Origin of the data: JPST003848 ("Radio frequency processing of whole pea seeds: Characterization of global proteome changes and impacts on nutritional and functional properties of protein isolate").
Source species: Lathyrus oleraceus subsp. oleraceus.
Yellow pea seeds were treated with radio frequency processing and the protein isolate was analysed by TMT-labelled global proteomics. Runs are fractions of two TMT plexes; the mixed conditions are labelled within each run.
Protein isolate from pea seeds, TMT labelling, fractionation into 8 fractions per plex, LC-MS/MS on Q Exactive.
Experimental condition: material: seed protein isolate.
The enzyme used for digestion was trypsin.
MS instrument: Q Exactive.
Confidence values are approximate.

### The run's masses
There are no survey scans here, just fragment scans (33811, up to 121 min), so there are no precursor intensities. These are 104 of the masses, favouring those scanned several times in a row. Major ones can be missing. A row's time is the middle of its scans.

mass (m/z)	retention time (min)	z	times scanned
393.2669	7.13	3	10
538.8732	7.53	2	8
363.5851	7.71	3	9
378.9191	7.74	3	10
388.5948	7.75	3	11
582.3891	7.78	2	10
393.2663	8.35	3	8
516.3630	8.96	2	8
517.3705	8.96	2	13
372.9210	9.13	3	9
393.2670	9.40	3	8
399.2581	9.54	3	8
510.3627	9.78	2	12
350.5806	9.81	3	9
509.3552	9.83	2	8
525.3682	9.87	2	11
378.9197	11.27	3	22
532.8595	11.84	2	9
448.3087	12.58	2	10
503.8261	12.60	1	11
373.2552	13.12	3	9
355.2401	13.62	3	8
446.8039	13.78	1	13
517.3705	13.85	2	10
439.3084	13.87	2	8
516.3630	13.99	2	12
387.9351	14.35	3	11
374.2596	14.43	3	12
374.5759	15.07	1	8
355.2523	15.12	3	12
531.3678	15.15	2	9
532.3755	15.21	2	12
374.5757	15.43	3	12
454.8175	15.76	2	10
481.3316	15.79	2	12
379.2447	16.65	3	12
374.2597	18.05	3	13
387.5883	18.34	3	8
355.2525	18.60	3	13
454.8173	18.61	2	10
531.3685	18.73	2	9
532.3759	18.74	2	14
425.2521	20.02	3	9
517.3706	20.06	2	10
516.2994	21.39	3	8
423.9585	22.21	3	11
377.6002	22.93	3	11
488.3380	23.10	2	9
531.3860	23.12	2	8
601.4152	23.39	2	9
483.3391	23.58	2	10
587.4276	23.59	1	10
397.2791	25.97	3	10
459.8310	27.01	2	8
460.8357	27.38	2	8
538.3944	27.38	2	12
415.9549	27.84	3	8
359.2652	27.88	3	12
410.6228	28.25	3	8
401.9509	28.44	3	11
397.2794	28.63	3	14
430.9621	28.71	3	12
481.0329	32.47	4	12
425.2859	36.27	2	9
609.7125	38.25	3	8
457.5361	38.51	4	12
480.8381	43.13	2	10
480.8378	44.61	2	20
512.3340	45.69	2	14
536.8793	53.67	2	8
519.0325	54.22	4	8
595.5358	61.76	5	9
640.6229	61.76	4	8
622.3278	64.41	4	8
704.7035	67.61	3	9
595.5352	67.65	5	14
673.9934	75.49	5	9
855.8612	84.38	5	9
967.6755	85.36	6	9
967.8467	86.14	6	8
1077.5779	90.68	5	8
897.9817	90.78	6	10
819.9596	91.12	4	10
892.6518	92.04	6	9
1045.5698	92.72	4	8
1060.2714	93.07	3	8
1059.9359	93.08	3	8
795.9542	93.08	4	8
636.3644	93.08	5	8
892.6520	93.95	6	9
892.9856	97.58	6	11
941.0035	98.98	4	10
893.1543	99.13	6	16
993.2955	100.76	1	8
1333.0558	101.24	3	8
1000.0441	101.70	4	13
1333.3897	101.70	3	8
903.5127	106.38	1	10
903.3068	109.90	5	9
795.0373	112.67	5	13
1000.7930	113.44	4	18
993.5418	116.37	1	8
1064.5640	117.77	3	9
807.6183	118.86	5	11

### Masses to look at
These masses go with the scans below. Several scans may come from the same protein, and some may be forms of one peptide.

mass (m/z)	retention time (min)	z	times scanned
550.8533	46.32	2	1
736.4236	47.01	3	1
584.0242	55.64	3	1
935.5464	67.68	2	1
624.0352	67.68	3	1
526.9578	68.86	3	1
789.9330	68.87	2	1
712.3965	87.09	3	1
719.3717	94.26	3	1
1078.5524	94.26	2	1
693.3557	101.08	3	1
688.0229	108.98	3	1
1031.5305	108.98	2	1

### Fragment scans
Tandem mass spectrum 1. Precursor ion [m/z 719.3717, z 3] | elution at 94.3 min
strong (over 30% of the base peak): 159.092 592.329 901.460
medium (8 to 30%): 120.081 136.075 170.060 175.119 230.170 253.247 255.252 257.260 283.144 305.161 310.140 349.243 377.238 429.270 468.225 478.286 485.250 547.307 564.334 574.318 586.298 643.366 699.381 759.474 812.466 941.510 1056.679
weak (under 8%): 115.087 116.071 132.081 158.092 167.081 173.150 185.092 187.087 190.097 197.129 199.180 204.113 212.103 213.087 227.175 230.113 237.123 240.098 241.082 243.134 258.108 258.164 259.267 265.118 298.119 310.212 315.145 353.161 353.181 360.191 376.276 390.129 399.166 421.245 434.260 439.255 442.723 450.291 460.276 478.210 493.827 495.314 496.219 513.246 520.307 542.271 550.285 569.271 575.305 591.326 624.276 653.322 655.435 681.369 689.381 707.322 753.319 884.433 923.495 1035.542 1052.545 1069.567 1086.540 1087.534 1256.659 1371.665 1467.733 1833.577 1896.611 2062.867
Hits:
#1 [TMT6plex]-FTNPPDWQEILTYFR, 99%
Ion assignments:
ion	m/z
y1	175.119
y3	485.250
y4	586.298
y5	699.381
y6	812.466
y7	941.510
y8	1069.567
y11	1467.733
b1	377.238
b2	478.286
b3	592.329
b4	689.381
b6	901.460
b7	1087.534
y1-NH3	158.092
y2-NH3	305.161
y3-NH3	468.225
y4-NH3	569.271
y5-H2O	681.369
y7-H2O	923.495
y8-NH3	1052.545
b2-H2O	460.276
b3-H2O	574.318
b3-NH3	575.305
b6-NH3	884.433
a1	349.243
a2	450.291
a3	564.334
int. PD-CO	185.092
int. IL-CO	199.180
int. NP	212.103
int. PD	213.087
int. IL	227.175
int. QE-CO	230.113
int. TY-CO	237.123
int. QE-H2O	240.098
int. EI	243.134
int. QE	258.108
int. TY	265.118
int. PPD	310.140
int. WQ	315.145
int. PDW	399.166
int. PPDW	496.219
int. PPDWQ	624.276
int. PPDWQE	753.319
F immonium	120.081
Y immonium	136.075
W immonium	159.092
cleaved tag	230.170

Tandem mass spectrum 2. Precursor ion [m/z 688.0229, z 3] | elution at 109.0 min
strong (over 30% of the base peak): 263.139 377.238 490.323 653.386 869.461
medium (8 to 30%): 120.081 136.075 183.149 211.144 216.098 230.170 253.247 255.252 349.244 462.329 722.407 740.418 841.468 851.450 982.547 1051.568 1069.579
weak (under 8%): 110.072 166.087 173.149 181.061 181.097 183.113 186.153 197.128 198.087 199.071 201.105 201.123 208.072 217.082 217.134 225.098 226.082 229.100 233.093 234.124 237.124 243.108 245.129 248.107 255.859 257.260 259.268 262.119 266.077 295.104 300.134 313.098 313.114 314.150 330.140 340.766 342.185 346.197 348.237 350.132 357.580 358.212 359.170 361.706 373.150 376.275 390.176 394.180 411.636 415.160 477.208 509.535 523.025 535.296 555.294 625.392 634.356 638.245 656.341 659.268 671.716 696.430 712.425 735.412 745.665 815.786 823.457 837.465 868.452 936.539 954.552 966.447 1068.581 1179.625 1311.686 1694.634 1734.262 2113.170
Hits:
#1 [TMT6plex]-FIYSEISQNFPIMPF, 99%
Ion assignments:
ion	m/z
y1	166.087
y2	263.139
y3	394.180
b1	377.238
b2	490.323
b3	653.386
b4	740.418
b5	869.461
b6	982.547
b7	1069.579
b9	1311.686
y2-H2O	245.129
b4-H2O	722.407
b5-H2O	851.450
b7-H2O	1051.568
b8-H2O	1179.625
a1	349.244
a2	462.329
a3	625.392
a4	712.425
a5	841.468
a6	954.552
int. IS-H2O	183.113
int. PI-CO	183.149
int. SQ-H2O	198.087
int. SE-H2O	199.071
int. MP-CO	201.105
int. IS	201.123
int. PI	211.144
int. SQ	216.098
int. SE	217.082
int. MP	229.100
int. NF-CO	234.124
int. QN	243.108
int. NF	262.119
int. SQN	330.140
int. PIM	342.185
int. FPI	358.212
int. NFP	359.170
int. QNF	390.176
int. SQNF	477.208
F immonium	120.081
Y immonium	136.075
cleaved tag	230.170

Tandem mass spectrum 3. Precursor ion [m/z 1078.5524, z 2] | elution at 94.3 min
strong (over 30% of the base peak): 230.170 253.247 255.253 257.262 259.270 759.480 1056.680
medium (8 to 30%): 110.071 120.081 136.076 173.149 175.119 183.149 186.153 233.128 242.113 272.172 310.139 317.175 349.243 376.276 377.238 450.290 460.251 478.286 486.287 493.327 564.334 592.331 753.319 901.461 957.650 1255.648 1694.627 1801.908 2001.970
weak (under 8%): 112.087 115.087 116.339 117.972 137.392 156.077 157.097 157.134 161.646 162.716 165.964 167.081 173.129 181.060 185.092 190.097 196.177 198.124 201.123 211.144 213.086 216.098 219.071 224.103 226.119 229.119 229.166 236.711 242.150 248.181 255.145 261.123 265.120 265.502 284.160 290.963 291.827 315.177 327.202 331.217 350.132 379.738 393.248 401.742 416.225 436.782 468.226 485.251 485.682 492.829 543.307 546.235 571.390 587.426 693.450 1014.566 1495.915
Same neutral mass as scan 1, at another charge and at about the same time. Shared peaks include that scan's b1, b2, b3, b6, y1 and y3.
Hits:
#1 [TMT6plex]-FTNPPDWQEILTYFR, 90%
Ion assignments:
ion	m/z
y1	175.119
y3	485.251
y9	1255.648
b1	377.238
b2	478.286
b3	592.331
b6	901.461
y3-NH3	468.226
a1	349.243
a2	450.290
a3	564.334
R-NH3 immonium	112.087
F immonium	120.081
Y immonium	136.076
cleaved tag	230.170

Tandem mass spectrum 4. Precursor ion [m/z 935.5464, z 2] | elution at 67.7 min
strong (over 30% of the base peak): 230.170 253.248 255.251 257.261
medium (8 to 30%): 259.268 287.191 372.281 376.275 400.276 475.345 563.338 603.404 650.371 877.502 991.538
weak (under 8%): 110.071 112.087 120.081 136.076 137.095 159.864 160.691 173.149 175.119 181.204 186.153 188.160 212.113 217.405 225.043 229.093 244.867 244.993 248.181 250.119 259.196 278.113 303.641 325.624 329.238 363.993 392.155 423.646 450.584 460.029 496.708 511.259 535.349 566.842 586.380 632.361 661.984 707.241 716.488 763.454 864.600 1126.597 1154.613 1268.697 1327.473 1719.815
Hits:
#1 [TMT6plex]-GIYSLNNYLQVK[TMT6plex], 99%
Ion assignments:
ion	m/z
y1	376.275
y2	475.345
y3	603.404
y4	716.488
b1	287.191
b2	400.276
b3	563.338
b4	650.371
b5	763.454
b6	877.502
b7	991.538
b8	1154.613
y3-NH3	586.380
b4-H2O	632.361
a1	259.196
a2	372.281
a3	535.349
int. NNY	392.155
Y immonium	136.076
cleaved tag	230.170

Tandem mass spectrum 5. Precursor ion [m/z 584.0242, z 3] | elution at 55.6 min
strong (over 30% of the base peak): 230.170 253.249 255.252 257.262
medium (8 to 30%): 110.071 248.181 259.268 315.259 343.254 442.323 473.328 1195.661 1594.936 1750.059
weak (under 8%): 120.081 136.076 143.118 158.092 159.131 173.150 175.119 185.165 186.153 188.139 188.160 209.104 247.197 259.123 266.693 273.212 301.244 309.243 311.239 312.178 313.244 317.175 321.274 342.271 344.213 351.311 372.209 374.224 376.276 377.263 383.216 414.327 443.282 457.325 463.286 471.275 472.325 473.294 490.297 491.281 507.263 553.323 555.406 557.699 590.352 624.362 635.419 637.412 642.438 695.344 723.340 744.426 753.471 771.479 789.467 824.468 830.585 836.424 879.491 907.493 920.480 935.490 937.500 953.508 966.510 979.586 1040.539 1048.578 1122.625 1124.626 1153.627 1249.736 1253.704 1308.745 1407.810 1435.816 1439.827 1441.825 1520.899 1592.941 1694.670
Hits:
#1 [+229.1629]-LVISEC[+45.9877]K[+229.1629]PK[+229.1629], 90%
Ion assignments:
ion	m/z
y1	376.276
y2	473.328
y3	830.585
y4	979.586
y4++	490.297
y6	1195.661
y7	1308.745
y8	1407.810
b1	343.254
b2	442.323
b3	555.406
b4	642.438
b5	771.479
b6	920.480
b5-H2O	753.471
a1	315.259
a2	414.327
precursor	1750.059
cleaved tag	230.170

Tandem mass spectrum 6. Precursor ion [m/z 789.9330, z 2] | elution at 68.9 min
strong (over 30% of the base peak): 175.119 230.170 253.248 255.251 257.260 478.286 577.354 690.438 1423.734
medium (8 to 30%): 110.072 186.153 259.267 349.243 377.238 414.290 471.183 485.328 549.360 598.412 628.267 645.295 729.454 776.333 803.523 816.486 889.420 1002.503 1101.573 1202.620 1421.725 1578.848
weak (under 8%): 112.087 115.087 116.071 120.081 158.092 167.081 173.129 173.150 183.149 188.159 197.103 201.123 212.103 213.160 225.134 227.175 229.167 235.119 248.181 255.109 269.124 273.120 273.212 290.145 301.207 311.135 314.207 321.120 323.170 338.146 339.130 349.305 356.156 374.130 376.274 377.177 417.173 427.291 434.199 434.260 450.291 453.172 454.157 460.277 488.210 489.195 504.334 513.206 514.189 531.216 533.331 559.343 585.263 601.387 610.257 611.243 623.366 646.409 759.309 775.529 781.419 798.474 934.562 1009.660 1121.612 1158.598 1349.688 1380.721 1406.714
Hits:
#1 [TMT6plex]-FTVLLMPNGSDR, 99%
Ion assignments:
ion	m/z
y1	175.119
y2	290.145
y3	377.177
y4	434.199
y6	645.295
y7	776.333
y8	889.420
y9	1002.503
y10	1101.573
y11	1202.620
b1	377.238
b2	478.286
b3	577.354
b4	690.438
b5	803.523
b6	934.562
y1-NH3	158.092
y2-NH3	273.120
y4-NH3	417.173
y5-NH3	531.216
y6-NH3	628.267
y7-NH3	759.309
b2-H2O	460.277
b3-H2O	559.343
a1	349.243
a2	450.291
a3	549.360
a5	775.529
precursor-NH3++	781.419
precursor	1578.848
int. PNG	269.124
int. TVL	314.207
int. PNGS	356.156
int. NGSD	374.130
int. TVLL	427.291
int. PNGSD	471.183
R-NH3 immonium	112.087
F immonium	120.081
cleaved tag	230.170

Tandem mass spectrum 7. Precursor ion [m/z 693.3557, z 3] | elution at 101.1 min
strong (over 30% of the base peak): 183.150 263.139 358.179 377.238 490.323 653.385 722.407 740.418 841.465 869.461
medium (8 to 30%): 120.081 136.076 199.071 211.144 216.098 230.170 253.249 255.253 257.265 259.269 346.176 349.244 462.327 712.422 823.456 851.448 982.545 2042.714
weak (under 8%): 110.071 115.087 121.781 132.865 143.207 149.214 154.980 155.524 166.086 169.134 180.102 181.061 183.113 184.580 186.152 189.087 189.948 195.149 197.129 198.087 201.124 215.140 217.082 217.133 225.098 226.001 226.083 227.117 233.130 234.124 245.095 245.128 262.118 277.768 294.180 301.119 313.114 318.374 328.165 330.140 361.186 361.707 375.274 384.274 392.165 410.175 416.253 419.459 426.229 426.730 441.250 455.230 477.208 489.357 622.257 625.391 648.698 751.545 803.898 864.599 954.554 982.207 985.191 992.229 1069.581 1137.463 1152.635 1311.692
Relative to scan 2, this peptide measures about 16.00 Da heavier. Shared peaks include that scan's b2, b3, b4, b5, b6, b7, y1 and y2. Shifted by that mass: scan 2's y3 to 410.175.
Hits:
#1 [TMT6plex]-FIYSEISQNFPIM[Oxidation]PF, 99%
Ion assignments:
ion	m/z
y1	166.086
y2	263.139
y3	410.175
b1	377.238
b2	490.323
b3	653.385
b4	740.418
b5	869.461
b6	982.545
b7	1069.581
y2-H2O	245.128
y3-CH4SO	346.176
y3-H2O	392.165
b4-H2O	722.407
b5-H2O	851.448
a1	349.244
a2	462.327
a3	625.391
a4	712.422
a5	841.465
a6	954.554
int. IS-H2O	183.113
int. PI-CO	183.150
int. SE-CO	189.087
int. SQ-H2O	198.087
int. SE-H2O	199.071
int. IS	201.124
int. PI	211.144
int. SQ	216.098
int. SE	217.082
int. NF-CO	234.124
int. M[Oxidation]P	245.095
int. NF	262.118
int. SQN	330.140
int. PIM[Oxidation]	358.179
int. PIM[Oxidation]P	455.230
int. SQNF	477.208
F immonium	120.081
Y immonium	136.076
cleaved tag	230.170

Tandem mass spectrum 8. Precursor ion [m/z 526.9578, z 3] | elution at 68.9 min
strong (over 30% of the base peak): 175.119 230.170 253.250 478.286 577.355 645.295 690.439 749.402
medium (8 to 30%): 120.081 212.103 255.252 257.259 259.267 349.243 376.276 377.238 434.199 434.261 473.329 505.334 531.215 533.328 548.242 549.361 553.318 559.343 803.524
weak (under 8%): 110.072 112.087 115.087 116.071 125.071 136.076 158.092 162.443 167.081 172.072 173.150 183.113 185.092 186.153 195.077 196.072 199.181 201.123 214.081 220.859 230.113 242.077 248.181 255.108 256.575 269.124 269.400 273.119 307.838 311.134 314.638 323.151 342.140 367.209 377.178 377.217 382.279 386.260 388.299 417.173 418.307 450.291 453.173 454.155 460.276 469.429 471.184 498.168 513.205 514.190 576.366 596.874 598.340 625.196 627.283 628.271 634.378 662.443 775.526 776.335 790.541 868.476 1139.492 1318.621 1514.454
Same neutral mass as scan 6, in a different charge state and at about the same time. Shared peaks include scan 6's b3, b4, b5, y1, y3, y4, y6 and y7.
Hits:
#1 [TMT6plex]-FTVLLMPNGSDR, 99%
Ion assignments:
ion	m/z
y1	175.119
y3	377.178
y4	434.199
y5	548.242
y6	645.295
y6++	323.151
y7	776.335
b1	377.238
b2	478.286
b3	577.355
b4	690.439
b5	803.524
y1-NH3	158.092
y2-NH3	273.119
y4-NH3	417.173
y5-NH3	531.215
y6-H2O	627.283
y6-NH3	628.271
y6-NH3++	314.638
b2-H2O	460.276
b3-H2O	559.343
a1	349.243
a2	450.291
a3	549.361
a4	662.443
a5	775.526
int. NG	172.072
int. TV-H2O	183.113
int. TV	201.123
int. PN	212.103
int. PNG	269.124
int. PNGSD	471.184
R-NH3 immonium	112.087
F immonium	120.081
cleaved tag	230.170

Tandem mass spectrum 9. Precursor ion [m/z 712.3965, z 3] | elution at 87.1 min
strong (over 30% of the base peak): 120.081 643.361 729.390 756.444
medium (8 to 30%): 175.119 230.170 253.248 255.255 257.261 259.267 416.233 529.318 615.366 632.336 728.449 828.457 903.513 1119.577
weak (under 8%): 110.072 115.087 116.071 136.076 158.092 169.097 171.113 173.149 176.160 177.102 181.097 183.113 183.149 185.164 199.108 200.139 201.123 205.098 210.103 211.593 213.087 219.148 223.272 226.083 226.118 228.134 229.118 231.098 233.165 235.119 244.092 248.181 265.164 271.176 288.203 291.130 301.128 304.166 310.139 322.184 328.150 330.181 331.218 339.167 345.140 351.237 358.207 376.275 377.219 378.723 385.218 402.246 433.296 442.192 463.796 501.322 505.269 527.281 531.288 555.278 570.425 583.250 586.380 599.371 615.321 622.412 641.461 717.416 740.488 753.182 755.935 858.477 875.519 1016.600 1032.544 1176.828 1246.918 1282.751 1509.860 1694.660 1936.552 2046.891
Hits:
#1 [TMT6plex]-EGINIFLSGFVPTENLR, 99%
Ion assignments:
ion	m/z
y1	175.119
y2	288.203
y3	402.246
y4	531.288
y5	632.336
y6	729.390
y7	828.457
y9	1032.544
y10	1119.577
b2	416.233
b3	529.318
b4	643.361
b5	756.444
b6	903.513
b7	1016.600
y1-NH3	158.092
y2-NH3	271.176
y3-NH3	385.218
a1	331.218
a3	501.322
a4	615.366
a5	728.449
a6	875.519
int. GI	171.113
int. GF-CO	177.102
int. PT-H2O	181.097
int. LS-H2O	183.113
int. PT	199.108
int. IN-CO	200.139
int. LS	201.123
int. GF	205.098
int. TE-H2O	213.087
int. EN-H2O	226.083
int. IN	228.134
int. TE	231.098
int. EN	244.092
int. GFV	304.166
int. PTE-H2O	310.139
int. PTE	328.150
int. TEN	345.140
int. PTEN	442.192
int. PTENL	555.278
F immonium	120.081
cleaved tag	230.170

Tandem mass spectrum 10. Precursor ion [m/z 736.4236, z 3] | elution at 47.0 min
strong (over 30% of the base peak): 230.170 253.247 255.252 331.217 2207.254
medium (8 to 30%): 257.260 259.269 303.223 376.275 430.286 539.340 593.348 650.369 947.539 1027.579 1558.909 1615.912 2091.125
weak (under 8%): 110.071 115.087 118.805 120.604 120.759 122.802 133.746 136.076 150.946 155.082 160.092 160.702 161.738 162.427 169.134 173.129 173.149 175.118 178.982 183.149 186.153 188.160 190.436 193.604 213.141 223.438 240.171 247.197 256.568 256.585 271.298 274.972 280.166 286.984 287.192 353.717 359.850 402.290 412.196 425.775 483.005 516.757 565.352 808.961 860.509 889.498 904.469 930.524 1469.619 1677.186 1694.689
Hits:
#1 [TMT6plex]-TVYGPISPTGNRPVYK[TMT6plex], 99%
Ion assignments:
ion	m/z
y1	376.275
y2	539.340
y14++	889.498
b1	331.217
b2	430.286
b3	593.348
b4	650.369
b6	860.509
b7	947.539
a1	303.223
a2	402.290
a3	565.352
precursor	2207.254
Y immonium	136.076
cleaved tag	230.170

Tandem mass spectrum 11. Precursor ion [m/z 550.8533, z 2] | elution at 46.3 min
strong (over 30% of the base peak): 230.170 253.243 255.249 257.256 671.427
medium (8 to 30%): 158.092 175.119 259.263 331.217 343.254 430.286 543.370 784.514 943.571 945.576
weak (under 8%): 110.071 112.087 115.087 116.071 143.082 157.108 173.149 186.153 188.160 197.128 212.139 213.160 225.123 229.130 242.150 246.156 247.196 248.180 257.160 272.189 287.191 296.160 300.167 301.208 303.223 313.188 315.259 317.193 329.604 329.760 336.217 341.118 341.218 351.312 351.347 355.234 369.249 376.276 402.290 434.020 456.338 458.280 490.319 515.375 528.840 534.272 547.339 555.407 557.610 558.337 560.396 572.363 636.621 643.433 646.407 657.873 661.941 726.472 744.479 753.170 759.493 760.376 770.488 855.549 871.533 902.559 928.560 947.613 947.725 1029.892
Hits:
#1 [TMT6plex]-TVLQLAAR, 99%
Ion assignments:
ion	m/z
y1	175.119
y2	246.156
y3	317.193
y5	558.337
y6++	336.217
y7	770.488
b1	331.217
b2	430.286
b3	543.370
b4	671.427
b5	784.514
b6	855.549
y1-H2O	157.108
y1-NH3	158.092
y2-NH3	229.130
y3-NH3	300.167
a1	303.223
a2	402.290
a3	515.375
a4	643.433
int. QLA	313.188
int. VLQ	341.218
int. LQL	355.234
R-NH3 immonium	112.087
cleaved tag	230.170

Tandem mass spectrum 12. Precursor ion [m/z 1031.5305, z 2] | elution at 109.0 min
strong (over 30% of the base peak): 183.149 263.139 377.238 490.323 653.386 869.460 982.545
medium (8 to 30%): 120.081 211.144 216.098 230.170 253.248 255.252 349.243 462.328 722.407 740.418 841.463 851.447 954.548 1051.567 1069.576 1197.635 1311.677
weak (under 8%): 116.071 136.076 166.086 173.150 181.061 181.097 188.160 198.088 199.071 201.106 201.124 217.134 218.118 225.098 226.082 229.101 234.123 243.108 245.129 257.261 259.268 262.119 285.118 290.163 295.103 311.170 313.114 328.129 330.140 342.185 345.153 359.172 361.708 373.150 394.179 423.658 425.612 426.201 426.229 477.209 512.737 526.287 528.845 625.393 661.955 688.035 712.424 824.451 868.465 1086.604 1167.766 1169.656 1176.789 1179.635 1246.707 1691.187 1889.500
Same neutral mass as scan 2, at another charge and at about the same time. The peaks in common include scan 2's b4, b5, b6, b7, b9, y1, y2 and y3.
Hits:
#1 [TMT6plex]-FIYSEISQNFPIMPF, 99%
Ion assignments:
ion	m/z
y1	166.086
y2	263.139
y3	394.179
b1	377.238
b2	490.323
b3	653.386
b4	740.418
b5	869.460
b6	982.545
b7	1069.576
b8	1197.635
b9	1311.677
y2-H2O	245.129
b4-H2O	722.407
b5-H2O	851.447
b7-H2O	1051.567
b8-H2O	1179.635
a1	349.243
a2	462.328
a3	625.393
a4	712.424
a5	841.463
a6	954.548
int. PI-CO	183.149
int. SQ-H2O	198.088
int. MP-CO	201.106
int. IS	201.124
int. PI	211.144
int. SQ	216.098
int. MP	229.101
int. NF-CO	234.123
int. QN	243.108
int. NF	262.119
int. SQN	330.140
int. PIM	342.185
int. NFP	359.172
int. SQNF	477.209
F immonium	120.081
Y immonium	136.076
cleaved tag	230.170

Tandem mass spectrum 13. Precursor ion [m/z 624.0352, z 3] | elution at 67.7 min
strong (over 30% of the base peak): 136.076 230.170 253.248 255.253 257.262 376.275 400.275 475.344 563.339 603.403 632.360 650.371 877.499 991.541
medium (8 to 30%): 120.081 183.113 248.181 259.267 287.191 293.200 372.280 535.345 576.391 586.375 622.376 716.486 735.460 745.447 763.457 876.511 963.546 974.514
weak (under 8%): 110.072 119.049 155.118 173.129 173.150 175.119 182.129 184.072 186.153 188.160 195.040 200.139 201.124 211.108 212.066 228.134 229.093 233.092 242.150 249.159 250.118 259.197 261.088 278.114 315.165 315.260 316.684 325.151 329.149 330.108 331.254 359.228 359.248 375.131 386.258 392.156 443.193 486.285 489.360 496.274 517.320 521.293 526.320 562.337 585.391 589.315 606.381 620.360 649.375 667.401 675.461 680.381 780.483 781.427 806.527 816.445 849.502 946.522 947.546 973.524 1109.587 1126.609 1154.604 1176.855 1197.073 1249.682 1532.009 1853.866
The same neutral mass as scan 4, in a different charge state and at about the same time. Shared peaks include scan 4's b5, b6, b7, b8, y1, y2, y3 and y4.
Hits:
#1 [TMT6plex]-GIYSLNNYLQVK[TMT6plex], 99%
Ion assignments:
ion	m/z
y1	376.275
y2	475.344
y3	603.403
y4	716.486
b1	287.191
b2	400.275
b3	563.339
b4	650.371
b5	763.457
b6	877.499
b7	991.541
b8	1154.604
y1-NH3	359.248
y3-H2O	585.391
y3-NH3	586.375
b4-H2O	632.360
b5-H2O	745.447
b7-H2O	973.524
b7-NH3	974.514
b9-H2O	1249.682
a1	259.197
a2	372.280
a3	535.345
a4	622.376
a5	735.460
a6	849.502
a7	963.546
a8	1126.609
int. SL-CO	173.129
int. SL-H2O	183.113
int. LN-CO	200.139
int. SL	201.124
int. LN	228.134
int. NN	229.093
int. LQ	242.150
int. NY-CO	250.118
int. NY	278.114
int. SLN	315.165
int. NNY	392.156
Y immonium	136.076
cleaved tag	230.170

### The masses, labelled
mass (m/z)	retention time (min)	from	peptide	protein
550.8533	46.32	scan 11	[TMT6plex]-TVLQLAAR	aldehyde dehydrogenase (NAD(+)) (A0A9D4XAY2)
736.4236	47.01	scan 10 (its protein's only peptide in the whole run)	[TMT6plex]-TVYGPISPTGNRPVYK[TMT6plex]	7-dehydrocholesterol reductase (A0A9D5A1R3) (rests on one peptide)
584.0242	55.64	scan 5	[+229.1629]-LVISEC[+45.9877]K[+229.1629]PK[+229.1629]	ERBB-3 BINDING PROTEIN 1 (A0A9D4X406)
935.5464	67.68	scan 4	[TMT6plex]-GIYSLNNYLQVK[TMT6plex]	aldehyde dehydrogenase (NAD(+)) (A0A9D4XAY2)
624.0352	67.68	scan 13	[TMT6plex]-GIYSLNNYLQVK[TMT6plex]	aldehyde dehydrogenase (NAD(+)) (A0A9D4XAY2)
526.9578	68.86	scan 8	[TMT6plex]-FTVLLMPNGSDR	ERBB-3 BINDING PROTEIN 1 (A0A9D4X406)
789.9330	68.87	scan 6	[TMT6plex]-FTVLLMPNGSDR	ERBB-3 BINDING PROTEIN 1 (A0A9D4X406)
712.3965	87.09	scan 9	[TMT6plex]-EGINIFLSGFVPTENLR	ABC transporter E member 2 (A0A9D5A1X5)
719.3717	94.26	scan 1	[TMT6plex]-FTNPPDWQEILTYFR	ABC transporter E member 2 (A0A9D5A1X5)
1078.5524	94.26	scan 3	[TMT6plex]-FTNPPDWQEILTYFR	ABC transporter E member 2 (A0A9D5A1X5)
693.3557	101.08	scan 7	[TMT6plex]-FIYSEISQNFPIM[Oxidation]PF	ERBB-3 BINDING PROTEIN 1 (A0A9D4X406)
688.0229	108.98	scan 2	[TMT6plex]-FIYSEISQNFPIMPF	ERBB-3 BINDING PROTEIN 1 (A0A9D4X406)
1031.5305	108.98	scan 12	[TMT6plex]-FIYSEISQNFPIMPF	ERBB-3 BINDING PROTEIN 1 (A0A9D4X406)

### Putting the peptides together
- Scans 1, 3 and 9: 2 peptides of ABC transporter E member 2 (KIW84_076911, A0A9D5A1X5). These scans cover residues 134-148 and 307-323 of its 606 residues.
- Scans 2, 5, 6, 7, 8 and 12: 3 peptides of ERBB-3 BINDING PROTEIN 1 (KIW84_056729, A0A9D4X406). These scans cover residues 35-43, 261-275 and 317-328 of its 396 residues.
- Scans 4, 11 and 13: 2 peptides of aldehyde dehydrogenase (NAD(+)) (KIW84_041810, A0A9D4XAY2). These scans cover residues 295-302 and 521-532 of its 544 residues.